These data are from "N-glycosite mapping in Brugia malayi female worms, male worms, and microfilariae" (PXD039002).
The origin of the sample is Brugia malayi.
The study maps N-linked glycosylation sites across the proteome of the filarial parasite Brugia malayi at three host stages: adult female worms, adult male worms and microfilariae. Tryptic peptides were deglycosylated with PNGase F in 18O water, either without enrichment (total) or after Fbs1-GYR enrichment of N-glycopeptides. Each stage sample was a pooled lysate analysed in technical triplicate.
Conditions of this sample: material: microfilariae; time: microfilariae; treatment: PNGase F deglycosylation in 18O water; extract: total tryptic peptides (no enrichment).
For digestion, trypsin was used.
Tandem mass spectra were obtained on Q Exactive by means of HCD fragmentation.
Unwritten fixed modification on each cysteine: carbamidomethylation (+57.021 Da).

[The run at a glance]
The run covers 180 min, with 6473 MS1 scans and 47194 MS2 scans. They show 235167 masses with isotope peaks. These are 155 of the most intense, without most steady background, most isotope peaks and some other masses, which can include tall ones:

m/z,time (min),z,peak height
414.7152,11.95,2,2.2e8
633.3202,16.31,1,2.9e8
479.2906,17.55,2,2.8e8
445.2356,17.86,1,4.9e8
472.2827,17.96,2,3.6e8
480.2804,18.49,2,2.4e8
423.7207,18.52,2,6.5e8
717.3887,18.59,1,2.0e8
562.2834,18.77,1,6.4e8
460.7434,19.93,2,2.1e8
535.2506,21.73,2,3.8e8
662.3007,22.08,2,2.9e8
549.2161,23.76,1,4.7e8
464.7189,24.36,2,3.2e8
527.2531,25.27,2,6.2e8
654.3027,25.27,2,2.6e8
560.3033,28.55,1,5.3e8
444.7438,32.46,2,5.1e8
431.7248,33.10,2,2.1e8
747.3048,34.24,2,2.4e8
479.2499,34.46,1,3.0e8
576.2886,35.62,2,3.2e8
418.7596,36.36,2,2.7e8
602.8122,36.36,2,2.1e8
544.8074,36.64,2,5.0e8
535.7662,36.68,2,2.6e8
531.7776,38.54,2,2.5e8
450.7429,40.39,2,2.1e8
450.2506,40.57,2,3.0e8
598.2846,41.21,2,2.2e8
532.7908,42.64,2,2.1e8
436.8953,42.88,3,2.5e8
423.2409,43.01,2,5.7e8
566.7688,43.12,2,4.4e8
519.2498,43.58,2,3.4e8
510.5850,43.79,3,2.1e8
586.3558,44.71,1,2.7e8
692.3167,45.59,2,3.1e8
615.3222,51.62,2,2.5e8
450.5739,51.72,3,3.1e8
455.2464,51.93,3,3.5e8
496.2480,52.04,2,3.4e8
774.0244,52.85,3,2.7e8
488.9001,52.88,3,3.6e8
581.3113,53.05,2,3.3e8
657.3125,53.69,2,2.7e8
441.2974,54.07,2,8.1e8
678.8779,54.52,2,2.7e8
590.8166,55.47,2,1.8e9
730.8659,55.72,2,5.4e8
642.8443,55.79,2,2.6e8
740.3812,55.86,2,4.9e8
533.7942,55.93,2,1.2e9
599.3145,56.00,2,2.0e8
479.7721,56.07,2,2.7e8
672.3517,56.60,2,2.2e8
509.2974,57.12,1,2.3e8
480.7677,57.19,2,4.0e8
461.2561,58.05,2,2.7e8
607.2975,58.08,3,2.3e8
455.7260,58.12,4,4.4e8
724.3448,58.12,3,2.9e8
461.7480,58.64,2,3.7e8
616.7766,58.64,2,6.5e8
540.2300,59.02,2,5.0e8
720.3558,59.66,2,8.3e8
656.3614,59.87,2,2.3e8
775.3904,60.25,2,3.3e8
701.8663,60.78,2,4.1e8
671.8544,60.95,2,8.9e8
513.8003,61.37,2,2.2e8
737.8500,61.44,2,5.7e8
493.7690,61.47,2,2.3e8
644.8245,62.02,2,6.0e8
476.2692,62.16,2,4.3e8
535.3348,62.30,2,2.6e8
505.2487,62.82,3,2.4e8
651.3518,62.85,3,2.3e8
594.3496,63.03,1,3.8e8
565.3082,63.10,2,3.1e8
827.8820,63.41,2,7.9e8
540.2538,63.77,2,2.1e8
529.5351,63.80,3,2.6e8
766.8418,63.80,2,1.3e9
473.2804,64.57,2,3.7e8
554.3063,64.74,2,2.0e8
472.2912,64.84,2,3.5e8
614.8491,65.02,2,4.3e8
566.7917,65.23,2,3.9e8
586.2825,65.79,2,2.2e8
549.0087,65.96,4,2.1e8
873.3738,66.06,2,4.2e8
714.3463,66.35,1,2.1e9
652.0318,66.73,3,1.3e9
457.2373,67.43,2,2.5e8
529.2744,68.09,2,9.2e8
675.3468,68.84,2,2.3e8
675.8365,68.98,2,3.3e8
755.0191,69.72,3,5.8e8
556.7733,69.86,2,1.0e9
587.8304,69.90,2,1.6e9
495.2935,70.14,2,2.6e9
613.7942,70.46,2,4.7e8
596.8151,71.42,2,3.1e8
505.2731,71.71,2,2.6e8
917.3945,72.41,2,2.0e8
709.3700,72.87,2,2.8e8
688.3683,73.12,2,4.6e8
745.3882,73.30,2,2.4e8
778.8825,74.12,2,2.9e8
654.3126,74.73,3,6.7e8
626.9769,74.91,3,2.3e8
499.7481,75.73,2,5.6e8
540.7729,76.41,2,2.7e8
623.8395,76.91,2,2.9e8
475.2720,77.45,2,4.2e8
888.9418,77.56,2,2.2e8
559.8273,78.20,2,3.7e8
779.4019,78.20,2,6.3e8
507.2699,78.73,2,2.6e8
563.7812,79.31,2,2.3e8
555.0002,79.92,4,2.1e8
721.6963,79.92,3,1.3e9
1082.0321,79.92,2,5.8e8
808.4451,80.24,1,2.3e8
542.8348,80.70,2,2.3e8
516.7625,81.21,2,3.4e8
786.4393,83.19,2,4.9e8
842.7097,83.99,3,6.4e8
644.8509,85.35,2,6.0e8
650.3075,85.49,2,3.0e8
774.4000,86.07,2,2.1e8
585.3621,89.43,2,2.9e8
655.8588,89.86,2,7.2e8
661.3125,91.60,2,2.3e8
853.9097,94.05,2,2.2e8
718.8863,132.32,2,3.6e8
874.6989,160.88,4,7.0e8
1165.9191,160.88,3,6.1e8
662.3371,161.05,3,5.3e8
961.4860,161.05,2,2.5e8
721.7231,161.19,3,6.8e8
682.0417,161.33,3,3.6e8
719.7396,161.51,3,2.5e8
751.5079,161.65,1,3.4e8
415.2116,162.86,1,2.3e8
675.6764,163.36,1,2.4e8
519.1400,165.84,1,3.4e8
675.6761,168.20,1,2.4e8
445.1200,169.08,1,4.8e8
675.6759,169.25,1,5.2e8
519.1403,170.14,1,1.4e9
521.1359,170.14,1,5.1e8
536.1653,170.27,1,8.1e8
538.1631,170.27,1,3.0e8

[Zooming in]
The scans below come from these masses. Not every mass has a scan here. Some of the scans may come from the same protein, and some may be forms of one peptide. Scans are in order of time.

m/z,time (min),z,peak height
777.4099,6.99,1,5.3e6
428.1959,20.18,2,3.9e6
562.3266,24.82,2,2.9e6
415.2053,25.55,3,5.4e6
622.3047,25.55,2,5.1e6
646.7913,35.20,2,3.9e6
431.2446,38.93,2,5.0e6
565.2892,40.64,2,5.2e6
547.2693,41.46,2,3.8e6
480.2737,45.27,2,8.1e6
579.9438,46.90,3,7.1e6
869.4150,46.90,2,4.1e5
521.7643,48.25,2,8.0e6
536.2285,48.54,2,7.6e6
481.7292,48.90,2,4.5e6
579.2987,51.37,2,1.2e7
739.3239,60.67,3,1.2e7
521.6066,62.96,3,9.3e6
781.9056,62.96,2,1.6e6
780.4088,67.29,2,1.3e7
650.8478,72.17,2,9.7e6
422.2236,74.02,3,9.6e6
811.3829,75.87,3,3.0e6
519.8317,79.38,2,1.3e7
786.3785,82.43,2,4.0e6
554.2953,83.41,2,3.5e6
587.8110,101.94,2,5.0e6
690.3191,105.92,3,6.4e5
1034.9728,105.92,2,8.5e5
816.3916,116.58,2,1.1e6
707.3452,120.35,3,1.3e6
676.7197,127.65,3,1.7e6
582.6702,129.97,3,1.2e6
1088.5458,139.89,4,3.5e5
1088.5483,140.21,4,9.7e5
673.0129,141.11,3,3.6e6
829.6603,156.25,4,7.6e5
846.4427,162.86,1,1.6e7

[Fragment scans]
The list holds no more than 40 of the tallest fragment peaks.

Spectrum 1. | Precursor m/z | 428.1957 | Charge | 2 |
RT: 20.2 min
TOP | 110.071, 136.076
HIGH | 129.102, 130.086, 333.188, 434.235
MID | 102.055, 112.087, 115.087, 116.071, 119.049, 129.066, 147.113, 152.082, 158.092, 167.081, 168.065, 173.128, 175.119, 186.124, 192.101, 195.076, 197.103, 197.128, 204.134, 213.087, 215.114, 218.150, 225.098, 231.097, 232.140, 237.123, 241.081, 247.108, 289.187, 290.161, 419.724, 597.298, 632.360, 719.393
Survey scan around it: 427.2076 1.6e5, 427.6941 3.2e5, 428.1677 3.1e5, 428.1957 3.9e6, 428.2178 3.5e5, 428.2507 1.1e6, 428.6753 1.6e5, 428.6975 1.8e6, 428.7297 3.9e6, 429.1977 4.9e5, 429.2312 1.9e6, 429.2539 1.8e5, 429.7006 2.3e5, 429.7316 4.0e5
First choice: EEYTTGR (confidence 99%)
Ion assignments: 102.06 -> a1, 112.09 -> imm. R-NH3, 136.08 -> imm. Y, 158.09 -> y1-NH3, 175.12 -> y1, 215.11 -> y2-NH3, 231.10 -> a2, 232.14 -> y2, 241.08 -> b2-H2O, 333.19 -> y3, 434.24 -> y4, 597.30 -> y5

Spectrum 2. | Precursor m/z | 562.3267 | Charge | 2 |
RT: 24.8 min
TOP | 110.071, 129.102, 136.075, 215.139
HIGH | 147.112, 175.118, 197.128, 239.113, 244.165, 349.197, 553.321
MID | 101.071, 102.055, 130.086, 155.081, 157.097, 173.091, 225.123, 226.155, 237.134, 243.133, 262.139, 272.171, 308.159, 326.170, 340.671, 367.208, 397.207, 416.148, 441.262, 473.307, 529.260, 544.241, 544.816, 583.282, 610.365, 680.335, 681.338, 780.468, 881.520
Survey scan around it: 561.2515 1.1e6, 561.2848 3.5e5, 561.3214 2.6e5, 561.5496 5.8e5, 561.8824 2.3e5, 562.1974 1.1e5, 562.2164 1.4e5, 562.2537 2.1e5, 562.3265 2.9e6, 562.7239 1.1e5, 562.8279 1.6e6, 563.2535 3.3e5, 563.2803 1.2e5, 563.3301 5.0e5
First choice: ELTAVHTKPK (confidence 99%)
Ion assignments: 102.06 -> a1, 110.07 -> imm. H, 129.10 -> y1-H2O, 130.09 -> y1-NH3, 147.11 -> y1, 155.08 -> int(TA-H2O), 173.09 -> int(TA), 215.14 -> a2, 225.12 -> b2-H2O, 226.16 -> y2-H2O, 237.13 -> int(VH), 239.11 -> int(HT), 243.13 -> b2, 244.17 -> y2, 326.17 -> b3-H2O, 349.20 -> int(HTK-H2O), 367.21 -> int(HTK), 397.21 -> b4-H2O, 441.26 -> y8^2, 473.31 -> y4, 553.32 -> prec-H2O^2, 610.37 -> y5, 780.47 -> y7, 881.52 -> y8

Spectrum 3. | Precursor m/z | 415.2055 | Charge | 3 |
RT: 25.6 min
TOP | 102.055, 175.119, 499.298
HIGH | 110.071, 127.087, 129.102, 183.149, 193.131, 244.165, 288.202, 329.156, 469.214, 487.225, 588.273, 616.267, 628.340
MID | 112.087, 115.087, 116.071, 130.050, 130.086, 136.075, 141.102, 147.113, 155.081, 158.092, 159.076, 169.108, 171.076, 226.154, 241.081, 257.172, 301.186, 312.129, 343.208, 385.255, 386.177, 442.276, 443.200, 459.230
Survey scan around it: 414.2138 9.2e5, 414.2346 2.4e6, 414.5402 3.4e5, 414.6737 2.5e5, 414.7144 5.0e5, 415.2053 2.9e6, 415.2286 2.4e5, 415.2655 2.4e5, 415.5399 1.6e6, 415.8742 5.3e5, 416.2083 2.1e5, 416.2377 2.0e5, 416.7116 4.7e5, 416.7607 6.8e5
First choice: RGDGTEEGGPIR (confidence 99%)
Ion assignments: 102.06 -> imm. E, 112.09 -> imm. R-NH3, 127.09 -> int(GP-CO), 155.08 -> int(GP), 158.09 -> y1-NH3, 159.08 -> int(GT), 175.12 -> y1, 193.13 -> y3^2, 288.20 -> y2, 312.13 -> b3-NH3, 329.16 -> b3, 385.26 -> y3, 386.18 -> b4, 442.28 -> y4, 459.23 -> a5, 469.21 -> b5-H2O, 487.23 -> b5, 499.30 -> y5, 588.27 -> a6, 616.27 -> b6, 628.34 -> y6

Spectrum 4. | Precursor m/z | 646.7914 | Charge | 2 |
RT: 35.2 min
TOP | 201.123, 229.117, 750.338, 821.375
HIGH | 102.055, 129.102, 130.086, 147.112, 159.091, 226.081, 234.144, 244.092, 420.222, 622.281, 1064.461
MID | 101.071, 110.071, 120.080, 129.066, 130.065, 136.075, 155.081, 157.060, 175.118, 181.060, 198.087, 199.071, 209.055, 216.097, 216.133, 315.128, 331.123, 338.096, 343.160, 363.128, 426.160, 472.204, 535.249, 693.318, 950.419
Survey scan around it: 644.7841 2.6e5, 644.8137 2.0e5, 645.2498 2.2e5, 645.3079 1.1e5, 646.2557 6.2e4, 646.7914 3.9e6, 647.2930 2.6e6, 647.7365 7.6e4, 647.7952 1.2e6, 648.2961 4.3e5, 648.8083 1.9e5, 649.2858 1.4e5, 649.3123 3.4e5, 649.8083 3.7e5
First choice: VENEAGASDWSK (confidence 99%)
Ion assignments: 101.07 -> int(AG-CO), 102.06 -> imm. E, 129.07 -> int(AG), 129.10 -> y1-H2O, 130.09 -> y1-NH3, 147.11 -> y1, 159.09 -> imm. W, 198.09 -> int(GAS-H2O), 201.12 -> a2, 216.10 -> int(GAS), 216.13 -> y2-H2O, 226.08 -> int(EN-H2O), 229.12 -> b2, 234.14 -> y2, 244.09 -> int(EN), 315.13 -> int(NEA), 331.12 -> int(GASD), 343.16 -> b3, 420.22 -> y3, 472.20 -> b4, 535.25 -> y4, 622.28 -> y5, 693.32 -> y6, 750.34 -> y7, 821.38 -> y8, 950.42 -> y9, 1064.46 -> y10

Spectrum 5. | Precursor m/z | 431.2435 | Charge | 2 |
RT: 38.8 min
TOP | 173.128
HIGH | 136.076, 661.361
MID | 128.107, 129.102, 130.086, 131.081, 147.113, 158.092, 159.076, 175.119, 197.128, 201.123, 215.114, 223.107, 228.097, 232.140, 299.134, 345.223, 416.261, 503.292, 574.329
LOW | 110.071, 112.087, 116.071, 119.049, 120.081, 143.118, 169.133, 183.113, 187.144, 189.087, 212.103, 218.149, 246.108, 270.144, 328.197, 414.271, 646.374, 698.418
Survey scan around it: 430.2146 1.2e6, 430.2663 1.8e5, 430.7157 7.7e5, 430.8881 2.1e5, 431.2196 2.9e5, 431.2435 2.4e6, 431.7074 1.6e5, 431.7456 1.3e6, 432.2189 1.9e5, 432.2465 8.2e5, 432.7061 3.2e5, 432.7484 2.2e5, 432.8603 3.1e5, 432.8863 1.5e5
First choice: SLSASALGR (confidence 99%)
Ion assignments: 112.09 -> imm. R-NH3, 131.08 -> int(SA-CO), 158.09 -> y1-NH3, 159.08 -> int(SA), 173.13 -> a2, 175.12 -> y1, 183.11 -> b2-H2O, 201.12 -> b2, 215.11 -> y2-NH3, 228.10 -> int(SAS-H2O), 232.14 -> y2, 246.11 -> int(SAS), 270.14 -> b3-H2O, 328.20 -> y3-NH3, 345.22 -> y3, 416.26 -> y4, 503.29 -> y5, 574.33 -> y6, 661.36 -> y7

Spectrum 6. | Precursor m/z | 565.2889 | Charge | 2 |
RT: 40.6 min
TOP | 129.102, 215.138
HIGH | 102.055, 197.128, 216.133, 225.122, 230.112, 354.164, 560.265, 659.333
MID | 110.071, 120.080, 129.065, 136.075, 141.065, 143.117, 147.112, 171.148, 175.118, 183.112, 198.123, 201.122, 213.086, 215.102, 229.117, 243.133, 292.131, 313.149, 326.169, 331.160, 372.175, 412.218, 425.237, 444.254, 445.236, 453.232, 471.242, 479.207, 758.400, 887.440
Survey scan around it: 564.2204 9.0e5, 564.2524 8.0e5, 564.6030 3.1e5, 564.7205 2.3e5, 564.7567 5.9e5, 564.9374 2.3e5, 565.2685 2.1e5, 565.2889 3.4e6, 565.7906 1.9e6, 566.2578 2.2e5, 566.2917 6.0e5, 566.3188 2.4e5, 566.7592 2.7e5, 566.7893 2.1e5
First choice: ELEVVDSKPN (confidence 99%)
Ion assignments: 102.06 -> a1, 198.12 -> int(SK-H2O), 201.12 -> int(EV-CO), 213.09 -> y2-NH3, 215.10 -> int(VD), 215.14 -> a2, 216.13 -> int(SK), 225.12 -> b2-H2O, 229.12 -> int(EV), 230.11 -> y2, 243.13 -> b2, 313.15 -> int(DSK-H2O), 331.16 -> int(DSK), 354.16 -> b3-H2O, 372.18 -> b3, 445.24 -> y4, 453.23 -> b4-H2O, 471.24 -> b4, 560.27 -> y5, 659.33 -> y6, 758.40 -> y7, 887.44 -> y8

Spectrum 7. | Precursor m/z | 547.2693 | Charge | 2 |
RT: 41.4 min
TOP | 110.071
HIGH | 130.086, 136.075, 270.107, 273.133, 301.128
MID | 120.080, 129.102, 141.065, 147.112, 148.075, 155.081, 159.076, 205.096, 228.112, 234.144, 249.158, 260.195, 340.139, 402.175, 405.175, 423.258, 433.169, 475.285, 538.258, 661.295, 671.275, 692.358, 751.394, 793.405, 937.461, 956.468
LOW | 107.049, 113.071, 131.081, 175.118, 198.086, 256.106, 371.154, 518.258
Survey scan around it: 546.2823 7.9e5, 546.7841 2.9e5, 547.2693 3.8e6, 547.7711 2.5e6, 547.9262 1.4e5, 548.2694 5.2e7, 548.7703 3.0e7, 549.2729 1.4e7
First choice: HYTPGDYLK (confidence 99%)
Ion assignments: 110.07 -> imm. H, 129.10 -> y1-H2O, 130.09 -> y1-NH3, 136.08 -> imm. Y, 147.11 -> y1, 155.08 -> int(PG), 260.20 -> y2, 270.11 -> int(PGD), 273.13 -> a2, 301.13 -> b2, 371.15 -> int(TPGD), 402.18 -> b3, 423.26 -> y3, 433.17 -> int(PGDY), 538.26 -> prec-H2O^2, 671.28 -> b6, 692.36 -> y6, 793.41 -> y7, 956.47 -> y8

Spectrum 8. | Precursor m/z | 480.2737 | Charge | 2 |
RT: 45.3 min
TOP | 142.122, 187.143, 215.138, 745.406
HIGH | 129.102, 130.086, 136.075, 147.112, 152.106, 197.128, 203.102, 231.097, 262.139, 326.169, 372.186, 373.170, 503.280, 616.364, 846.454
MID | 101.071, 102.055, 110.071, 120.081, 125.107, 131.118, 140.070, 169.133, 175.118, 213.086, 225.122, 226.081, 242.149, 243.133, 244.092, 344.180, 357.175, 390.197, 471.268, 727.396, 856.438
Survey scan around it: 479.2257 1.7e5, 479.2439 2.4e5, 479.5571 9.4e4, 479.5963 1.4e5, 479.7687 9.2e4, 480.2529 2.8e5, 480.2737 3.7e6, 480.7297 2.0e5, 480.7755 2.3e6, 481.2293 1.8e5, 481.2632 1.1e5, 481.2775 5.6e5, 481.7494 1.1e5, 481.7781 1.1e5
First choice: LTEILQDK (confidence 99%)
Ion assignments: 101.07 -> imm. Q, 102.06 -> imm. E, 129.10 -> y1-H2O, 130.09 -> y1-NH3, 147.11 -> y1, 187.14 -> a2, 197.13 -> b2-H2O, 203.10 -> int(TE-CO), 213.09 -> int(TE-H2O), 215.14 -> b2, 225.12 -> int(EI-H2O), 231.10 -> int(TE), 242.15 -> int(LQ), 243.13 -> int(EI), 244.09 -> int(QD), 262.14 -> y2, 326.17 -> b3-H2O, 344.18 -> b3, 357.18 -> int(LQD), 372.19 -> y3-H2O, 373.17 -> y3-NH3, 390.20 -> y3, 471.27 -> prec-H2O^2, 503.28 -> y4, 616.36 -> y5, 727.40 -> y6-H2O, 745.41 -> y6, 846.45 -> y7

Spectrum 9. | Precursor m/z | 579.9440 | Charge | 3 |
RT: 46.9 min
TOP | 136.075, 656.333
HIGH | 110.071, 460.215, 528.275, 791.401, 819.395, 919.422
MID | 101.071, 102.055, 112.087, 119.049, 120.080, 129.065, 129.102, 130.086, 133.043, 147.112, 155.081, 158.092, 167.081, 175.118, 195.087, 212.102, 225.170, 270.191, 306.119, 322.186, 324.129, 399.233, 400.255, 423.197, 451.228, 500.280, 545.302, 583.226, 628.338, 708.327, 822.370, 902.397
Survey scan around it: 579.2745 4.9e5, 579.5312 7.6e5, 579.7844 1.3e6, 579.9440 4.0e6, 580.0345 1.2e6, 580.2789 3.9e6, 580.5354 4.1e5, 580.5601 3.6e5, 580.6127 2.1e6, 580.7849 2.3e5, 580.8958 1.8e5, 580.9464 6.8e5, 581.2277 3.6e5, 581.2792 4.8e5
First choice: RLEEQYPNQEEFR (confidence 99%)
Ion assignments: 101.07 -> imm. Q, 102.06 -> imm. E, 112.09 -> imm. R-NH3, 120.08 -> imm. F, 136.08 -> imm. Y, 158.09 -> y1-NH3, 175.12 -> y1, 212.10 -> int(PN), 270.19 -> b2, 322.19 -> y2, 399.23 -> b3, 451.23 -> y3, 460.22 -> y7^2, 500.28 -> a4, 528.28 -> b4, 628.34 -> a5, 656.33 -> b5, 708.33 -> y5, 791.40 -> a6, 819.40 -> b6, 822.37 -> y6, 902.40 -> y7-NH3, 919.42 -> y7

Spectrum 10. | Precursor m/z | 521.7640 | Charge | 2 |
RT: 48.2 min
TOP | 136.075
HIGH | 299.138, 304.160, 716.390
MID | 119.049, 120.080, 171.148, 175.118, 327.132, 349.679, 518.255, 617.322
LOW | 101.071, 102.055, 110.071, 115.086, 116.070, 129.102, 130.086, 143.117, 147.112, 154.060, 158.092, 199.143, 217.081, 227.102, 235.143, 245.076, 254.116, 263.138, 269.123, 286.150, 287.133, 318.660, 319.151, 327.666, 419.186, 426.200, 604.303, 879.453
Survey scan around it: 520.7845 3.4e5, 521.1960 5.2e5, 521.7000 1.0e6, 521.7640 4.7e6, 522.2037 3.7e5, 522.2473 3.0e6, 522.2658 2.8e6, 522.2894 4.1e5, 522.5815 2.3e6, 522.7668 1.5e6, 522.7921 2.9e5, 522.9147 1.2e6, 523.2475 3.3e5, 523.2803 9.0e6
First choice: YYVVVDER (confidence 99%)
Ion assignments: 102.06 -> imm. E, 136.08 -> imm. Y, 158.09 -> y1-NH3, 171.15 -> int(VV-CO), 175.12 -> y1, 199.14 -> int(VV), 217.08 -> int(DE-CO), 235.14 -> int(YV-CO), 245.08 -> int(DE), 263.14 -> int(YV), 286.15 -> y2-H2O, 287.13 -> y2-NH3, 299.14 -> a2, 304.16 -> y2, 327.13 -> b2, 419.19 -> y3, 426.20 -> b3, 518.26 -> y4, 617.32 -> y5, 716.39 -> y6, 879.45 -> y7

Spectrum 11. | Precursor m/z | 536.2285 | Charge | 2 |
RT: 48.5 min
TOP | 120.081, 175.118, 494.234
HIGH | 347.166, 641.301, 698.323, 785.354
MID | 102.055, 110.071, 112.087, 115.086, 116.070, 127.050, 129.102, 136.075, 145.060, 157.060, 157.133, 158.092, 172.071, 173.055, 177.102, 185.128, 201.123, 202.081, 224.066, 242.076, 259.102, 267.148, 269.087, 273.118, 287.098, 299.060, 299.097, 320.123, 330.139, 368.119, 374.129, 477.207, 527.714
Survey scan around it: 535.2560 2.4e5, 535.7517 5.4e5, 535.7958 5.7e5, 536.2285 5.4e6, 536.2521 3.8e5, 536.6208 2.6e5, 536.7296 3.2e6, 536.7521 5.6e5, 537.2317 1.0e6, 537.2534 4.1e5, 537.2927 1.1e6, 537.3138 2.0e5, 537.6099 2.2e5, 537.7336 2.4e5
First choice: DGNSGFFGDR (confidence 99%)
Ion assignments: 112.09 -> imm. R-NH3, 120.08 -> imm. F, 145.06 -> a2, 158.09 -> y1-NH3, 172.07 -> int(GN), 173.06 -> b2, 175.12 -> y1, 202.08 -> int(NS), 259.10 -> a3, 269.09 -> b3-H2O, 273.12 -> y2-NH3, 287.10 -> b3, 320.12 -> int(FGD), 330.14 -> y3-NH3, 347.17 -> y3, 374.13 -> b4, 477.21 -> y4-NH3, 494.23 -> y4, 527.71 -> prec-NH3^2, 641.30 -> y5, 698.32 -> y6, 785.35 -> y7

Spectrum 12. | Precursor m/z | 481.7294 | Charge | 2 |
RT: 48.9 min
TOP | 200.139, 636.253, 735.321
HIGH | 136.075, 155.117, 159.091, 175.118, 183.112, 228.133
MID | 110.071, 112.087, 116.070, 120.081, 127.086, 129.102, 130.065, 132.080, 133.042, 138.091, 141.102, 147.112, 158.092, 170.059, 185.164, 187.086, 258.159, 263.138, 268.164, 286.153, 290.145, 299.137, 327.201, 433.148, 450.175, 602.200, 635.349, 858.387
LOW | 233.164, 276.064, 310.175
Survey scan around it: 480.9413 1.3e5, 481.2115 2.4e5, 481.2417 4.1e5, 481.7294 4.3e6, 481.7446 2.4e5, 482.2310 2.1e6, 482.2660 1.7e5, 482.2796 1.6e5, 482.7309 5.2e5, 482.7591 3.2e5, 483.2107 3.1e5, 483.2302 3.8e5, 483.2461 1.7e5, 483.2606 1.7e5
First choice: NLVWCDR (confidence 99%)
Ion assignments: 112.09 -> imm. R-NH3, 133.04 -> imm. C(cam), 158.09 -> y1-NH3, 159.09 -> imm. W, 175.12 -> y1, 200.14 -> a2, 228.13 -> b2, 258.16 -> int(VW-CO), 276.06 -> int(CD), 286.15 -> int(VW), 290.15 -> y2, 310.18 -> b3-NH3, 327.20 -> b3, 433.15 -> y3-NH3, 450.18 -> y3, 636.25 -> y4, 735.32 -> y5

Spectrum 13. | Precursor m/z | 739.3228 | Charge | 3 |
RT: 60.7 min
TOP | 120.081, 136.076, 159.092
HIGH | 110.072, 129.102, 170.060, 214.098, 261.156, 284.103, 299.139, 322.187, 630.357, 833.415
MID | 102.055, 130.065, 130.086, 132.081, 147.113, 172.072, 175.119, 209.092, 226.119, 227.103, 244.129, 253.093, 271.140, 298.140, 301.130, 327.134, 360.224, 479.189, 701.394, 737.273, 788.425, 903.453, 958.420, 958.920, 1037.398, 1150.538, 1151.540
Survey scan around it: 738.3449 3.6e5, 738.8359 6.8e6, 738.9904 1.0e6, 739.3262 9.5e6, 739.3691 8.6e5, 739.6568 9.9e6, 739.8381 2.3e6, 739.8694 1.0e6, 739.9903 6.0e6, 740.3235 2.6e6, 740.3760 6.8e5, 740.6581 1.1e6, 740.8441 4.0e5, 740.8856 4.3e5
First choice: WNPEHDEEFEDSAGNVVNK (confidence 99%)
Ion assignments: 102.06 -> imm. E, 110.07 -> imm. H, 120.08 -> imm. F, 129.10 -> y1-H2O, 130.09 -> y1-NH3, 147.11 -> y1, 159.09 -> imm. W, 172.07 -> int(GN), 209.09 -> int(PE-H2O), 227.10 -> int(PE), 244.13 -> y2-NH3, 253.09 -> int(HD), 261.16 -> y2, 271.14 -> int(GNV), 284.10 -> b2-NH3, 301.13 -> b2, 360.22 -> y3, 479.19 -> int(PEHD), 630.36 -> y6, 701.39 -> y7, 737.27 -> int(PEHDEE), 788.43 -> y8, 903.45 -> y9, 958.42 -> y17^2, 958.92 -> y17^2 iso1, 1037.40 -> b8

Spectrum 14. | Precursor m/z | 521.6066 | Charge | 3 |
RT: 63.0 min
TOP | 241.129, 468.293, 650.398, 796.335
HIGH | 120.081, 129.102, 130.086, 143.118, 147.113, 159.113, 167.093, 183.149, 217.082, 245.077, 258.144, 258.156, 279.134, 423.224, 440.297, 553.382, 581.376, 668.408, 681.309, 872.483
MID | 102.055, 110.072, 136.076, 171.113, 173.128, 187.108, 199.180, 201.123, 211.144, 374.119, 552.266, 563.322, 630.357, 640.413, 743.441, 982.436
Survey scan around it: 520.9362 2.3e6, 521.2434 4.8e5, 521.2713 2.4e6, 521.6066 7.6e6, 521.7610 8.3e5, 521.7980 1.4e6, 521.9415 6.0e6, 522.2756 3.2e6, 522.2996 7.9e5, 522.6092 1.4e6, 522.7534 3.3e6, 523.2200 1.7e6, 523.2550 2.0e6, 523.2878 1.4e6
First choice: TRPLLSVDEEFEK (confidence 99%)
Ion assignments: 102.06 -> imm. E, 120.08 -> imm. F, 129.10 -> y1-H2O, 130.09 -> y1-NH3, 147.11 -> y1, 159.11 -> int(SV-CO), 173.13 -> int(LS-CO), 183.15 -> int(PL-CO), 187.11 -> int(SV), 201.12 -> int(LS), 211.14 -> int(PL), 217.08 -> int(DE-CO), 241.13 -> b2-NH3, 245.08 -> int(DE), 258.14 -> y2-H2O, 258.16 -> b2, 374.12 -> int(DEE), 423.22 -> y3, 440.30 -> a4, 468.29 -> b4, 552.27 -> y4, 553.38 -> a5, 581.38 -> b5, 640.41 -> a6, 650.40 -> b6-H2O, 668.41 -> b6, 681.31 -> y5, 796.34 -> y6, 982.44 -> y8

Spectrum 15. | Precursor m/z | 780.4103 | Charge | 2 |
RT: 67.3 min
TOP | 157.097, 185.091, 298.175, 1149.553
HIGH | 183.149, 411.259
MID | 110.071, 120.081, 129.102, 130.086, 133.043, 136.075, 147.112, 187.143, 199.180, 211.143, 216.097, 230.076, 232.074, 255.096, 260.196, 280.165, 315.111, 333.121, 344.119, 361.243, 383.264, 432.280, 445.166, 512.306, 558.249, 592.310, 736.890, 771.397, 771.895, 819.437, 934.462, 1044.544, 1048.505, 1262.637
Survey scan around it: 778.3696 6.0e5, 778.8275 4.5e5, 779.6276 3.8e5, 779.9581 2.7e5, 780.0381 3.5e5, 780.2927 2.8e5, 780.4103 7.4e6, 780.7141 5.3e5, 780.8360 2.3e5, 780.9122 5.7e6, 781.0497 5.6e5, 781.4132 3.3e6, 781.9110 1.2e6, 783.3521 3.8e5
First choice: SPLITNDNICATIK (confidence 99%)
Ion assignments: 129.10 -> y1-H2O, 130.09 -> y1-NH3, 133.04 -> imm. C(cam), 147.11 -> y1, 157.10 -> a2, 183.15 -> int(PL-CO), 185.09 -> b2, 211.14 -> int(PL), 216.10 -> int(TN), 230.08 -> int(ND), 232.07 -> int(CA), 260.20 -> y2, 280.17 -> b3-H2O, 298.18 -> b3, 315.11 -> int(CAT-H2O), 333.12 -> int(CAT), 344.12 -> int(NDN), 361.24 -> y3, 383.26 -> a4, 411.26 -> b4, 432.28 -> y4, 445.17 -> int(TNDN), 512.31 -> b5, 592.31 -> y5, 736.89 -> y13^2, 771.40 -> prec-H2O^2, 771.90 -> prec-NH3^2, 819.44 -> y7, 934.46 -> y8, 1048.51 -> y9, 1149.55 -> y10, 1262.64 -> y11

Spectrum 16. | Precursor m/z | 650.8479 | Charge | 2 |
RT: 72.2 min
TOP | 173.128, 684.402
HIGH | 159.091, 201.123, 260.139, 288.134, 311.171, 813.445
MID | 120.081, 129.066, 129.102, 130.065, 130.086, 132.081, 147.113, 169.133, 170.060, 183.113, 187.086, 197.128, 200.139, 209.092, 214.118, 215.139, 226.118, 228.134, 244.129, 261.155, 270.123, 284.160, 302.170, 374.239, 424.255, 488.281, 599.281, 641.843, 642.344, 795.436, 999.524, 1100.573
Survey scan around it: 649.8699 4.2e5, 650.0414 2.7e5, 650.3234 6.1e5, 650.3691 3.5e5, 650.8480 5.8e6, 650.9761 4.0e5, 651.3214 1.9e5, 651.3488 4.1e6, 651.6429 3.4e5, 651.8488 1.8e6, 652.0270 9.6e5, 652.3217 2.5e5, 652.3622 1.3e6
First choice: SLTWEPVNLNK (confidence 99%)
Ion assignments: 129.10 -> y1-H2O, 130.09 -> y1-NH3, 147.11 -> y1, 159.09 -> imm. W, 169.13 -> int(PV-CO), 173.13 -> a2, 183.11 -> b2-H2O, 197.13 -> int(PV), 200.14 -> int(NL-CO), 201.12 -> b2, 214.12 -> int(VN), 215.14 -> int(LT), 228.13 -> int(NL), 244.13 -> y2-NH3, 260.14 -> int(TW-CO), 261.16 -> y2, 270.12 -> int(TW-H2O), 284.16 -> b3-H2O, 288.13 -> int(TW), 302.17 -> b3, 311.17 -> int(PVN), 374.24 -> y3, 424.26 -> int(PVNL), 488.28 -> y4, 599.28 -> b5-H2O, 641.84 -> prec-H2O^2, 642.34 -> prec-H2O^2 iso1, 684.40 -> y6, 795.44 -> y7-H2O, 813.45 -> y7, 999.52 -> y8, 1100.57 -> y9

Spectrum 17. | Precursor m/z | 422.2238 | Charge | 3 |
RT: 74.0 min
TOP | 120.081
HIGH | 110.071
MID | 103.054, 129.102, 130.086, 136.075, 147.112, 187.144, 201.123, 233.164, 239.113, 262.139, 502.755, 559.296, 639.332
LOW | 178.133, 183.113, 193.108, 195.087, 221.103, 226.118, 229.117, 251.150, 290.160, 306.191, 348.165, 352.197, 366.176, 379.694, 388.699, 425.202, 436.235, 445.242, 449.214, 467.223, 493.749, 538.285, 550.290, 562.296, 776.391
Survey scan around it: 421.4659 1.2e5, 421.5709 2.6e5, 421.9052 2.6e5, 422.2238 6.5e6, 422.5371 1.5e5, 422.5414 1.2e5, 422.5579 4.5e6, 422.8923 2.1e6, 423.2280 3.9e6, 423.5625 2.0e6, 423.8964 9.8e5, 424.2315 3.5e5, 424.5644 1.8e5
First choice: FLDLHTLYDK (confidence 99%)
Ion assignments: 110.07 -> imm. H, 120.08 -> imm. F, 129.10 -> y1-H2O, 130.09 -> y1-NH3, 136.08 -> imm. Y, 147.11 -> y1, 201.12 -> int(LD-CO), 221.10 -> int(HT-H2O), 229.12 -> int(LD), 233.16 -> a2, 239.11 -> int(HT), 251.15 -> int(LH), 262.14 -> y2, 352.20 -> int(LHT), 366.18 -> int(DLH), 379.69 -> y6-H2O^2, 388.70 -> y6^2, 425.20 -> y3, 436.24 -> y7-H2O^2, 445.24 -> y7^2, 467.22 -> int(DLHT), 493.75 -> y8-H2O^2, 502.76 -> y8^2, 538.29 -> y4, 550.29 -> y9-H2O^2, 559.30 -> y9^2, 639.33 -> y5, 776.39 -> y6

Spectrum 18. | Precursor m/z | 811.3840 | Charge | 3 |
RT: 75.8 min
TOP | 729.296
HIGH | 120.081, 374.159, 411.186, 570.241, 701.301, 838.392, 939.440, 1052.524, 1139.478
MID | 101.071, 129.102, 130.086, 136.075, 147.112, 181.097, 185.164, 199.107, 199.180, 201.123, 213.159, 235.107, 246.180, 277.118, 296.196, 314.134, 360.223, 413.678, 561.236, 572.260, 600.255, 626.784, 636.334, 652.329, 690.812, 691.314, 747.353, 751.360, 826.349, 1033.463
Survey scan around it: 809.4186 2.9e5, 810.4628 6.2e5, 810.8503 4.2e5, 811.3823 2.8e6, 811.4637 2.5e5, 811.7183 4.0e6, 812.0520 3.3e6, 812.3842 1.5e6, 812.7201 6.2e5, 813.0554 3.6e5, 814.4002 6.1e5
First choice: CGRPEEPPTDLQLTSDFENVK (confidence 99%)
Ion assignments: 101.07 -> imm. Q, 120.08 -> imm. F, 129.10 -> y1-H2O, 130.09 -> y1-NH3, 147.11 -> y1, 181.10 -> int(PT-H2O), 199.11 -> int(PT), 246.18 -> y2, 277.12 -> int(FE), 314.13 -> int(PTD), 360.22 -> y3, 374.16 -> b3, 411.19 -> y7-NH3^2, 413.68 -> b7^2, 561.24 -> b10-H2O^2, 570.24 -> b10^2, 572.26 -> a5, 600.26 -> b5, 626.78 -> b11^2, 636.33 -> y5, 652.33 -> int(PPTDLQ), 690.81 -> b12^2, 691.31 -> b12^2 iso1, 701.30 -> a6, 729.30 -> b6, 747.35 -> b13^2, 751.36 -> y6, 826.35 -> b7, 838.39 -> y7, 939.44 -> y8, 1052.52 -> y9, 1139.48 -> b10

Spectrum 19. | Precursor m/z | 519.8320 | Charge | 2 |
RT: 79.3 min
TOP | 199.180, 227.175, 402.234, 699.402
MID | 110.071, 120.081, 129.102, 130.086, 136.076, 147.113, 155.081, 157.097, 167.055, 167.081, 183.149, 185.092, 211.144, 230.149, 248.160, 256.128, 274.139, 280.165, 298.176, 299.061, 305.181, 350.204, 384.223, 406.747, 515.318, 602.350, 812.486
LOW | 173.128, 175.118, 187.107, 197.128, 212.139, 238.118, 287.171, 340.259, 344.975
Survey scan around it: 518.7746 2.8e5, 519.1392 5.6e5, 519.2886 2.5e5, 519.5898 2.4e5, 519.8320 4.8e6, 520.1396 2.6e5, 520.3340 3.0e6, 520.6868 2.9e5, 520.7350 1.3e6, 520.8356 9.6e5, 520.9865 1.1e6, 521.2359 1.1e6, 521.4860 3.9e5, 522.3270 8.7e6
First choice: LLLPSLPGTK (confidence 99%)
Ion assignments: 129.10 -> y1-H2O, 130.09 -> y1-NH3, 147.11 -> y1, 155.08 -> int(PG), 157.10 -> int(PS-CO), 167.08 -> int(PS-H2O), 183.15 -> int(LP-CO), 185.09 -> int(PS), 199.18 -> a2, 211.14 -> int(LP), 227.18 -> b2, 230.15 -> y2-H2O, 238.12 -> int(PGT-H2O), 248.16 -> y2, 256.13 -> int(PGT), 280.17 -> int(LPS-H2O), 287.17 -> y3-H2O, 298.18 -> int(LPS), 305.18 -> y3, 340.26 -> b3, 350.20 -> y7^2, 384.22 -> y4-H2O, 402.23 -> y4, 406.75 -> y8^2, 515.32 -> y5, 602.35 -> y6, 699.40 -> y7, 812.49 -> y8

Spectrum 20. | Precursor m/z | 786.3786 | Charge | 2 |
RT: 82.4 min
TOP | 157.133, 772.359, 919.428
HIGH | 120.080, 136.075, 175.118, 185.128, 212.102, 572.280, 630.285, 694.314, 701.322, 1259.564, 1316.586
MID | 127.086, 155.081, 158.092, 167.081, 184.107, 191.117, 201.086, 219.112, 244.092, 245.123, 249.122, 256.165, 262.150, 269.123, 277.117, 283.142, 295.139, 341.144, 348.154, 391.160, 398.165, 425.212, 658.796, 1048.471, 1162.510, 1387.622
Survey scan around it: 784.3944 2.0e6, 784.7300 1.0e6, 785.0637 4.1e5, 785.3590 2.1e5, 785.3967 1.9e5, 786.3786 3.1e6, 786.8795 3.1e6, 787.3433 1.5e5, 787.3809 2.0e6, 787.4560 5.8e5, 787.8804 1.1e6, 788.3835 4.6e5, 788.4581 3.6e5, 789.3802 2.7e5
First choice: AIAGPNEFAEFYSR (confidence 99%)
Ion assignments: 120.08 -> imm. F, 127.09 -> int(GP-CO), 136.08 -> imm. Y, 155.08 -> int(GP), 157.13 -> a2, 158.09 -> y1-NH3, 175.12 -> y1, 184.11 -> int(PN-CO), 185.13 -> b2, 191.12 -> int(FA-CO), 201.09 -> int(AE), 212.10 -> int(PN), 219.11 -> int(FA), 244.09 -> int(NE), 245.12 -> y2-NH3, 249.12 -> int(EF-CO), 256.17 -> b3, 262.15 -> y2, 269.12 -> int(GPN), 277.12 -> int(EF), 341.14 -> int(PNE), 348.15 -> int(EFA), 391.16 -> int(NEF), 398.17 -> int(GPNE), 425.21 -> y3, 572.28 -> y4, 630.29 -> y10^2, 658.80 -> y11^2, 694.31 -> y12^2, 701.32 -> y5, 772.36 -> y6, 919.43 -> y7, 1048.47 -> y8, 1162.51 -> y9, 1259.56 -> y10, 1316.59 -> y11, 1387.62 -> y12

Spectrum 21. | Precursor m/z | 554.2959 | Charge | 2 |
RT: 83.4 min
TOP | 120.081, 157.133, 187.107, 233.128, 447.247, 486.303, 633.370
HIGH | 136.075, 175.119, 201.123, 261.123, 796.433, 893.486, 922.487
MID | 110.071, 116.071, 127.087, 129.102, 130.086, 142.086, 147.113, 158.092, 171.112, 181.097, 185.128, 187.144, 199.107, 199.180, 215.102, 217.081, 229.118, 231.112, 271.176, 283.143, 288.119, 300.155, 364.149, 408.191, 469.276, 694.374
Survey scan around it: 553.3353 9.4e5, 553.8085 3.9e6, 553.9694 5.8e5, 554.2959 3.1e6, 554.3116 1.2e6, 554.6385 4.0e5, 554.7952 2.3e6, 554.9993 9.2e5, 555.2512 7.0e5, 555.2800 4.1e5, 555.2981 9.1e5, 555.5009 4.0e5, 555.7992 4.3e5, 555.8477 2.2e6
First choice: DVPYFPTLR (confidence 99%)
Ion assignments: 120.08 -> imm. F, 136.08 -> imm. Y, 158.09 -> y1-NH3, 171.11 -> int(PT-CO), 175.12 -> y1, 181.10 -> int(PT-H2O), 187.11 -> a2, 199.11 -> int(PT), 215.10 -> b2, 233.13 -> int(PY-CO), 261.12 -> int(PY), 271.18 -> y2-NH3, 408.19 -> int(PYF), 447.25 -> y7^2, 469.28 -> y4-NH3, 486.30 -> y4, 633.37 -> y5, 796.43 -> y6, 893.49 -> y7

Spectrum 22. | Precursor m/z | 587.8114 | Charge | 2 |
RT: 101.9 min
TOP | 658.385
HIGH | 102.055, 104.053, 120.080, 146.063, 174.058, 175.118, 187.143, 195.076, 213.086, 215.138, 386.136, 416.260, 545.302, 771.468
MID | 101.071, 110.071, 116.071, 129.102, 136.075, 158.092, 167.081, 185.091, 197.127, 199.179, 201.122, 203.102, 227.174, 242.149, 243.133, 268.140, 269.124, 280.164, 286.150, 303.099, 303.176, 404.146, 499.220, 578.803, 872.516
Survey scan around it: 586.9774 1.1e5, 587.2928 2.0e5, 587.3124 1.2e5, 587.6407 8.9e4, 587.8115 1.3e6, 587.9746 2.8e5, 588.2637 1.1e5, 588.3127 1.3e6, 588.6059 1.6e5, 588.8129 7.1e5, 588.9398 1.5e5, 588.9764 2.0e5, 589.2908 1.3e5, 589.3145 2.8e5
First choice: [Acetyl]-METILEIQR (confidence 99%)
Ion assignments: 101.07 -> imm. Q, 102.06 -> imm. E, 104.05 -> imm. M, 146.06 -> a1, 158.09 -> y1-NH3, 174.06 -> b1, 175.12 -> y1, 187.14 -> int(TI-CO), 197.13 -> int(TI-H2O), 199.18 -> int(IL-CO), 215.14 -> int(TI), 227.17 -> int(IL), 242.15 -> int(IQ), 243.13 -> int(LE), 286.15 -> y2-NH3, 303.10 -> b2, 303.18 -> y2, 386.14 -> b3-H2O, 404.15 -> b3, 416.26 -> y3, 499.22 -> b4-H2O, 545.30 -> y4, 578.80 -> prec-H2O^2, 658.39 -> y5, 771.47 -> y6, 872.52 -> y7

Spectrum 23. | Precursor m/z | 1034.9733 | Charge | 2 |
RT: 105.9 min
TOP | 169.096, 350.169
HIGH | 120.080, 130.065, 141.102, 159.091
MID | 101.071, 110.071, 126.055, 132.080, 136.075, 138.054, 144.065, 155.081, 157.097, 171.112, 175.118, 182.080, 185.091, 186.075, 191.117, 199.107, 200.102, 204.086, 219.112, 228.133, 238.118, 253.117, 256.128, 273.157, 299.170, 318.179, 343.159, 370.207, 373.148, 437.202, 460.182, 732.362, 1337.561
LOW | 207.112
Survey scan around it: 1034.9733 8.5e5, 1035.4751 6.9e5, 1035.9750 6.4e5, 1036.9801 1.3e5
First choice: FAVQAQSPTGSWGEWSPAY (confidence 90%)
Ion assignments: 101.07 -> imm. Q, 120.08 -> imm. F, 136.08 -> imm. Y, 141.10 -> int(PA-CO), 157.10 -> int(SP-CO), 159.09 -> imm. W, 169.10 -> int(PA), 171.11 -> int(AV), 182.08 -> y1, 185.09 -> int(SP), 191.12 -> a2, 199.11 -> int(PT), 200.10 -> int(QA), 219.11 -> b2, 228.13 -> int(VQ), 238.12 -> int(PTG-H2O), 253.12 -> y2, 256.13 -> int(PTG), 299.17 -> int(AVQ), 318.18 -> b3, 343.16 -> int(SPTG), 350.17 -> y3, 370.21 -> int(AVQA), 373.15 -> int(WGE), 437.20 -> y4, 460.18 -> int(SWGE), 732.36 -> b7, 1337.56 -> y12

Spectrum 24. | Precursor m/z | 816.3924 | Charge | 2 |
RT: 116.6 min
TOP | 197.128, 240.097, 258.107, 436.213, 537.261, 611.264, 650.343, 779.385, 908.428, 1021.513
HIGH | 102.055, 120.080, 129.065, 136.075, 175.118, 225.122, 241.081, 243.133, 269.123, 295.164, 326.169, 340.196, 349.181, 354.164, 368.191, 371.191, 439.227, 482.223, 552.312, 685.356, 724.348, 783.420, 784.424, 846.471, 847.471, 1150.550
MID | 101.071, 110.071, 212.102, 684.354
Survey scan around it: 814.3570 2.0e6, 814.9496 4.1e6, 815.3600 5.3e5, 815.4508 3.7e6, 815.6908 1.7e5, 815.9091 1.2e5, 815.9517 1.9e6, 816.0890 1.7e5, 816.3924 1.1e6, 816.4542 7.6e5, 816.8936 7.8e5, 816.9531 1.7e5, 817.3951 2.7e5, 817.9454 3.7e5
First choice: [Gln->pyro-Glu]-QLEQELEELTSSSR (confidence 99%)
Ion assignments: 101.07 -> imm. Q, 102.06 -> imm. E, 175.12 -> y1, 197.13 -> a2, 225.12 -> b2, 240.10 -> int(EQ-H2O), 243.13 -> int(LE), 258.11 -> int(EQ), 326.17 -> a3, 349.18 -> y3, 354.16 -> b3, 371.19 -> int(LEQ), 436.21 -> y4, 482.22 -> b4, 537.26 -> y5, 611.26 -> b5, 650.34 -> y6, 724.35 -> b6, 779.39 -> y7, 908.43 -> y8, 1021.51 -> y9, 1150.55 -> y10

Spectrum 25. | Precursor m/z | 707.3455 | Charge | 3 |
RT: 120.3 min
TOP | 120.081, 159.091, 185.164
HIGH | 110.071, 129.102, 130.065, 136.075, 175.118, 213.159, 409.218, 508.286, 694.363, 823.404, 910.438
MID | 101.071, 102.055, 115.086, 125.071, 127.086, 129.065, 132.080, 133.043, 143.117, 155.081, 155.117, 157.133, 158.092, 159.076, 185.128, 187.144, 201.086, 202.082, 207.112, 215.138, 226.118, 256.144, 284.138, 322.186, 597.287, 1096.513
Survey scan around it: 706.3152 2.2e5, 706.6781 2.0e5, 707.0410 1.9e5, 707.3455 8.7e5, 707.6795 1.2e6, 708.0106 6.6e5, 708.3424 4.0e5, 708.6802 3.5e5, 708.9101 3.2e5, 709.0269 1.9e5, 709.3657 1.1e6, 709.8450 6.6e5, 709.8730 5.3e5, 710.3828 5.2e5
First choice: VLAENSAGQGPWSEWVSFR (confidence 99%)
Ion assignments: 101.07 -> imm. Q, 102.06 -> imm. E, 120.08 -> imm. F, 127.09 -> int(GP-CO), 129.07 -> int(AG), 155.08 -> int(GP), 157.13 -> int(LA-CO), 158.09 -> y1-NH3, 159.08 -> int(SA), 159.09 -> imm. W, 175.12 -> y1, 185.13 -> int(LA), 185.16 -> a2, 201.09 -> int(AE), 202.08 -> int(NS), 213.16 -> b2, 256.14 -> int(PW-CO), 284.14 -> int(PW), 322.19 -> y2, 409.22 -> y3, 508.29 -> y4, 597.29 -> y9^2, 694.36 -> y5, 823.40 -> y6, 910.44 -> y7, 1096.51 -> y8

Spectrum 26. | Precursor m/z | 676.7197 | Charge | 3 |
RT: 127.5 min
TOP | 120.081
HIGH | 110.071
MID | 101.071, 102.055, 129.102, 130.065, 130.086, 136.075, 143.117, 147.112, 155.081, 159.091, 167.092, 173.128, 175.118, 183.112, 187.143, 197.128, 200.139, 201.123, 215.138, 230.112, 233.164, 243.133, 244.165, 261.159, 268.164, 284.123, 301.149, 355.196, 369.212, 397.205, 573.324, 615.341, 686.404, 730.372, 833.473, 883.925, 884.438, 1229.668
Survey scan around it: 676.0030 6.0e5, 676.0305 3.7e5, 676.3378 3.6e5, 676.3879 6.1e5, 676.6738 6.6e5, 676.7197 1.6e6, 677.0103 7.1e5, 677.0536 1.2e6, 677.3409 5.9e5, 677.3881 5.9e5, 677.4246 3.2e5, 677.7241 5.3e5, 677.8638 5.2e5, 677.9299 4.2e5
First choice: ATLVTQALPGELFLTVEPK isolated at M+1 (confidence 90%)
Ion assignments: 101.07 -> imm. Q, 102.06 -> imm. E, 120.08 -> imm. F, 129.10 -> y1-H2O, 130.09 -> y1-NH3, 147.11 -> y1, 155.08 -> b2-H2O, 244.17 -> y2, 268.16 -> b3-H2O, 284.12 -> int(PGE), 301.15 -> int(TQA), 355.20 -> y3-H2O, 397.21 -> int(LPGE), 573.32 -> y5, 615.34 -> y11^2, 686.40 -> y6, 833.47 -> y7, 1229.67 -> y11

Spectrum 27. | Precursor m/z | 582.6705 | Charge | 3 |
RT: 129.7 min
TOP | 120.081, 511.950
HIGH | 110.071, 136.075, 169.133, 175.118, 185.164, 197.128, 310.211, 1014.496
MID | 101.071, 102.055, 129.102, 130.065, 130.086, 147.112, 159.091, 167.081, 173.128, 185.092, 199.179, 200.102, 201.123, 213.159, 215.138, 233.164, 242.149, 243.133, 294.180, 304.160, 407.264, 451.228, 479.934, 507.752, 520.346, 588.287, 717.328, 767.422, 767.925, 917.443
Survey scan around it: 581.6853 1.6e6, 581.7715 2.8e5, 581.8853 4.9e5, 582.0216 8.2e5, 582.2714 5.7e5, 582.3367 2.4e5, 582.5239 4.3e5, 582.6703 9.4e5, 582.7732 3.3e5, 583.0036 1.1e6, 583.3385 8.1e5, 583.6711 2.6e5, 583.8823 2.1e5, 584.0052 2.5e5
First choice: IVPPVLLPSIEHFER (confidence 99%)
Ion assignments: 102.06 -> imm. E, 110.07 -> imm. H, 120.08 -> imm. F, 167.08 -> int(PS-H2O), 169.13 -> int(VP-CO), 173.13 -> int(SI-CO), 175.12 -> y1, 185.09 -> int(PS), 185.16 -> a2, 197.13 -> int(VP), 201.12 -> int(SI), 213.16 -> b2, 215.14 -> int(IE-CO), 243.13 -> int(IE), 294.18 -> int(VPP), 304.16 -> y2, 310.21 -> b3, 407.26 -> b4, 451.23 -> y3, 507.75 -> y8^2, 511.95 -> y13^3, 520.35 -> int(PPVLL), 588.29 -> y4, 717.33 -> y5, 767.42 -> y13^2, 767.93 -> y13^2 iso1, 917.44 -> y7, 1014.50 -> y8

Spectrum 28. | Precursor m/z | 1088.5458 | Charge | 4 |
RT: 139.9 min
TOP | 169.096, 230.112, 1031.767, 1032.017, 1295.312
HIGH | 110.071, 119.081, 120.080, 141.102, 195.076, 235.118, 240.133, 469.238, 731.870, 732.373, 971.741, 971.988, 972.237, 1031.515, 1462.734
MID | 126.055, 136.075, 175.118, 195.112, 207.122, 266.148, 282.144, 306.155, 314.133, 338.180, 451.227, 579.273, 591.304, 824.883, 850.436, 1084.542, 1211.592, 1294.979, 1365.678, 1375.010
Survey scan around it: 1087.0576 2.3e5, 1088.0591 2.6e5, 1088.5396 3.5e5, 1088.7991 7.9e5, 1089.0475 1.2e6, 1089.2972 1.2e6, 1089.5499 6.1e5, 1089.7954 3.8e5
First choice: TQPAAPPAPTDLTEEQSFPHAIEISFLPPSPPHGVINEYR (confidence 60%); or something else (confidence 40%)
Ion assignments: 110.07 -> imm. H, 120.08 -> imm. F, 136.08 -> imm. Y, 175.12 -> y1, 230.11 -> b2, 240.13 -> int(PAA), 266.15 -> int(APP), 282.14 -> int(PPS), 306.16 -> int(PHA), 314.13 -> int(PTD), 338.18 -> y2, 451.23 -> b5-H2O, 469.24 -> b5, 579.27 -> int(PPAPTD), 591.30 -> y10^2, 731.87 -> y13^2, 732.37 -> y13^2 iso1, 850.44 -> y7, 1084.54 -> y9, 1294.98 -> y35^3, 1295.31 -> y35^3 iso1, 1365.68 -> y12, 1462.73 -> y13

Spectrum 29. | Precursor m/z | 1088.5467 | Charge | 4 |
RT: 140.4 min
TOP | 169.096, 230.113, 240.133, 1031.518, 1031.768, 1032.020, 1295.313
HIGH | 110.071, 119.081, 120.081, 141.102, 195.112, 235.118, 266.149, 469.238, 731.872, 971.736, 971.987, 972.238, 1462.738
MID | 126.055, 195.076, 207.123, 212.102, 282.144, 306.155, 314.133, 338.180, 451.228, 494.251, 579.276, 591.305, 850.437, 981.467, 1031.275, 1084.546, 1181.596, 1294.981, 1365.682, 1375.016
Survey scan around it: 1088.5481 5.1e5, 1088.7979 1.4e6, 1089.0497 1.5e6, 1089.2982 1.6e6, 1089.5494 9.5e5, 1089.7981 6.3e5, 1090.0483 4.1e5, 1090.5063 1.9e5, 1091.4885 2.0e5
First choice: TQPAAPPAPTDLTEEQSFPHAIEISFLPPSPPHGVINEYR (confidence 60%); or something else (confidence 40%)
Ion assignments: 110.07 -> imm. H, 120.08 -> imm. F, 212.10 -> b2-H2O, 230.11 -> b2, 240.13 -> int(PAA), 266.15 -> int(APP), 282.14 -> int(PPS), 306.16 -> int(PHA), 314.13 -> int(PTD), 338.18 -> y2, 451.23 -> b5-H2O, 469.24 -> b5, 494.25 -> y8^2, 579.28 -> int(PPAPTD), 591.31 -> y10^2, 731.87 -> y13^2, 850.44 -> y7, 1084.55 -> y9, 1181.60 -> y10, 1294.98 -> y35^3, 1295.31 -> y35^3 iso1, 1365.68 -> y12, 1462.74 -> y13

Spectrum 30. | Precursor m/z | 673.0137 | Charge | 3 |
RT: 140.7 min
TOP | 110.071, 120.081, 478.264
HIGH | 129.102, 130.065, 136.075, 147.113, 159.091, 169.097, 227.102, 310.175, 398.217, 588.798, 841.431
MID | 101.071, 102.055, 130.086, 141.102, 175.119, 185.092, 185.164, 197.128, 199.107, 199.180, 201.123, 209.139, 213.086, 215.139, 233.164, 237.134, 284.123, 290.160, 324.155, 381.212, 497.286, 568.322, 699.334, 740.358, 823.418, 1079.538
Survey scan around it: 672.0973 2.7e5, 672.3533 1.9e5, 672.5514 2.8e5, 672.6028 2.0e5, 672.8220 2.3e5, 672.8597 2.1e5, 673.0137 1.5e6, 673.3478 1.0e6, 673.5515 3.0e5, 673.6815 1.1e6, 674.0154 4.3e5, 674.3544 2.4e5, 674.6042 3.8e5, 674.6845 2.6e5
First choice: FLHVAWSPPEIFDPAYK (confidence 99%)
Ion assignments: 102.06 -> imm. E, 110.07 -> imm. H, 120.08 -> imm. F, 129.10 -> y1-H2O, 130.09 -> y1-NH3, 136.08 -> imm. Y, 141.10 -> int(PA-CO), 147.11 -> y1, 159.09 -> imm. W, 169.10 -> int(PA), 185.09 -> int(SP), 199.11 -> int(PE-CO), 209.14 -> int(HV-CO), 213.09 -> int(DP), 227.10 -> int(PE), 233.16 -> a2, 237.13 -> int(HV), 284.12 -> int(DPA), 310.18 -> y2, 324.16 -> int(PPE), 381.21 -> y3, 398.22 -> b3, 478.26 -> y4, 497.29 -> b4, 568.32 -> b5, 588.80 -> y10^2, 699.33 -> int(PPEIFD), 740.36 -> y6, 823.42 -> b7-H2O, 841.43 -> b7, 1079.54 -> y9

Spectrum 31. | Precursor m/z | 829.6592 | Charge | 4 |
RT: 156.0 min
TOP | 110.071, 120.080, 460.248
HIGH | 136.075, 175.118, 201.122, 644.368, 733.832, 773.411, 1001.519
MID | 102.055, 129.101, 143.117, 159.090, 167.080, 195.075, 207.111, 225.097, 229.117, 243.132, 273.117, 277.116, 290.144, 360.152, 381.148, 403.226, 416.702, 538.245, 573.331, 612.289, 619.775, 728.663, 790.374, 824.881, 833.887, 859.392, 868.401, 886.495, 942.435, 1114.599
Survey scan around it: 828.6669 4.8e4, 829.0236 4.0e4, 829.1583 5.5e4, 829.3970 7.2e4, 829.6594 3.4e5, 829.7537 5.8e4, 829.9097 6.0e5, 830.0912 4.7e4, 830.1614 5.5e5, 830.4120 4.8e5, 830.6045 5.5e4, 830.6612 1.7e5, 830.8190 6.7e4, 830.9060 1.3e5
First choice: DQHSALAHSGAYLDLSSFETAIDLEALGLDR (confidence 99%)
Ion assignments: 102.06 -> imm. E, 110.07 -> imm. H, 120.08 -> imm. F, 136.08 -> imm. Y, 175.12 -> y1, 201.12 -> int(LS), 225.10 -> int(HS), 229.12 -> int(LD), 243.13 -> int(LE), 273.12 -> y2-NH3, 277.12 -> int(FE), 290.14 -> y2, 381.15 -> b3, 403.23 -> y3, 460.25 -> y4, 538.25 -> b11^2, 573.33 -> y5, 619.78 -> b12^2, 644.37 -> y6, 733.83 -> b14^2, 773.41 -> y7, 790.37 -> b15^2, 824.88 -> b16-H2O^2, 833.89 -> b16^2, 868.40 -> b17-H2O^2, 886.50 -> y8, 1001.52 -> y9, 1114.60 -> y10

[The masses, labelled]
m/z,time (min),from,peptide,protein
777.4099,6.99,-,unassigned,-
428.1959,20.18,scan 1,EEYTTGR,Fibronectin type III domain containing protein (A0A7I4KJM1)
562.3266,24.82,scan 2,ELTAVHTKPK,Fibronectin type III domain containing protein (A0A7I4KJM1)
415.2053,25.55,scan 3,RGDGTEEGGPIR,Fibronectin type III domain containing protein (A0A7I4KJM1)
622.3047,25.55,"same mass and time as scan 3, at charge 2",RGDGTEEGGPIR,Fibronectin type III domain containing protein (A0A7I4KJM1)
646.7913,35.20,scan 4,VENEAGASDWSK,Fibronectin type III domain containing protein (A0A7I4KJM1)
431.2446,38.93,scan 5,SLSASALGR,Fibronectin type III domain containing protein (A0A7I4KJM1)
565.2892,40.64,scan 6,ELEVVDSKPN,Fibronectin type III domain containing protein (A0A7I4KJM1)
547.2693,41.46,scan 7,HYTPGDYLK,Fibronectin type III domain containing protein (A0A7I4KJM1)
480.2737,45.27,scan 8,LTEILQDK,Fibronectin type III domain containing protein (A0A7I4KJM1)
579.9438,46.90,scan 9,RLEEQYPNQEEFR,Fibronectin type III domain containing protein (A0A7I4KJM1)
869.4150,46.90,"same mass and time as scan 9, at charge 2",RLEEQYPNQEEFR,Fibronectin type III domain containing protein (A0A7I4KJM1)
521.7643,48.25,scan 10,YYVVVDER,Fibronectin type III domain containing protein (A0A7I4KJM1)
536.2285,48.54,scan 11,DGNSGFFGDR,Fibronectin type III domain containing protein (A0A7I4KJM1)
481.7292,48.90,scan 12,NLVWCDR,Fibronectin type III domain containing protein (A0A7I4KJM1)
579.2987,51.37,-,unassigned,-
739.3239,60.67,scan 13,WNPEHDEEFEDSAGNVVNK,bma-prp-9
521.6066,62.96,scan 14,TRPLLSVDEEFEK,bma-prp-9
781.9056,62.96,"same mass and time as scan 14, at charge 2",TRPLLSVDEEFEK,bma-prp-9
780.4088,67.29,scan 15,SPLITNDNICATIK,Fibronectin type III domain containing protein (A0A7I4KJM1)
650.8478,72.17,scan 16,SLTWEPVNLNK,Fibronectin type III domain containing protein (A0A7I4KJM1)
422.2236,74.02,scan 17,FLDLHTLYDK,bma-prp-9
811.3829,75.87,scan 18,CGRPEEPPTDLQLTSDFENVK,Fibronectin type III domain containing protein (A0A7I4KJM1)
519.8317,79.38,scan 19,LLLPSLPGTK,Fibronectin type III domain containing protein (A0A7I4KJM1)
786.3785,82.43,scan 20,AIAGPNEFAEFYSR,bma-prp-9
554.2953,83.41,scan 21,DVPYFPTLR,Bm2149 (A0A0K0J4M6)
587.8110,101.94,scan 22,[Acetyl]-METILEIQR,bma-prp-9
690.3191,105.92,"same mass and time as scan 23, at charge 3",FAVQAQSPTGSWGEWSPAY,Fibronectin type III domain containing protein (A0A7I4KJM1)
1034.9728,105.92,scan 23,FAVQAQSPTGSWGEWSPAY,Fibronectin type III domain containing protein (A0A7I4KJM1)
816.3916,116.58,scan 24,[Gln->pyro-Glu]-QLEQELEELTSSSR,Fibronectin type III domain containing protein (A0A7I4KJM1)
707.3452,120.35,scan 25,VLAENSAGQGPWSEWVSFR,Fibronectin type III domain containing protein (A0A7I4KJM1)
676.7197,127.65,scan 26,ATLVTQALPGELFLTVEPK isolated at M+1,Fibronectin type III domain containing protein (A0A7I4KJM1)
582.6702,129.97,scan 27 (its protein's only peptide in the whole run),IVPPVLLPSIEHFER,bma-cul-2 (rests on one peptide)
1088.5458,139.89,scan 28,TQPAAPPAPTDLTEEQSFPHAIEISFLPPSPPHGVINEYR (uncertain),"Fibronectin type III domain containing protein (A0A7I4KJM1), if the peptide is right"
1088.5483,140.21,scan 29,TQPAAPPAPTDLTEEQSFPHAIEISFLPPSPPHGVINEYR (uncertain),"Fibronectin type III domain containing protein (A0A7I4KJM1), if the peptide is right"
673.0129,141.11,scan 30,FLHVAWSPPEIFDPAYK,Fibronectin type III domain containing protein (A0A7I4KJM1)
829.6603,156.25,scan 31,DQHSALAHSGAYLDLSSFETAIDLEALGLDR,bma-prp-9
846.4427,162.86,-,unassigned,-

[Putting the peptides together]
- Scans 1, 2, 3, 4, 5, 6, 7, 8, 9, 10, 11, 12, 15, 16, 18, 19, 23, 24, 25, 26 and 30: 21 peptides of Fibronectin type III domain containing protein (Bm4801, A0A7I4KJM1). These scans cover residues 2496-2507, 2692-2710, 2830-2839, 2925-2945, 2986-2995, 3020-3038, 3240-3249, 3298-3311, 3321-3339, 3467-3483, 3655-3661, 3667-3677, 3799-3806, 4063-4072, 4080-4092, 4126-4133, 4169-4182, 4189-4197, 4214-4222, 4389-4400 and 4413-4419 of its 4420 residues. Scans 28 and 29 may belong here too.
- Scans 13, 14, 17, 20, 22 and 31: 6 peptides of Bm13962 (bma-prp-9, A0A0H5S6U1). These scans cover residues 1-9, 74-87, 139-148, 201-213, 233-263 and 469-487 of its 499 residues.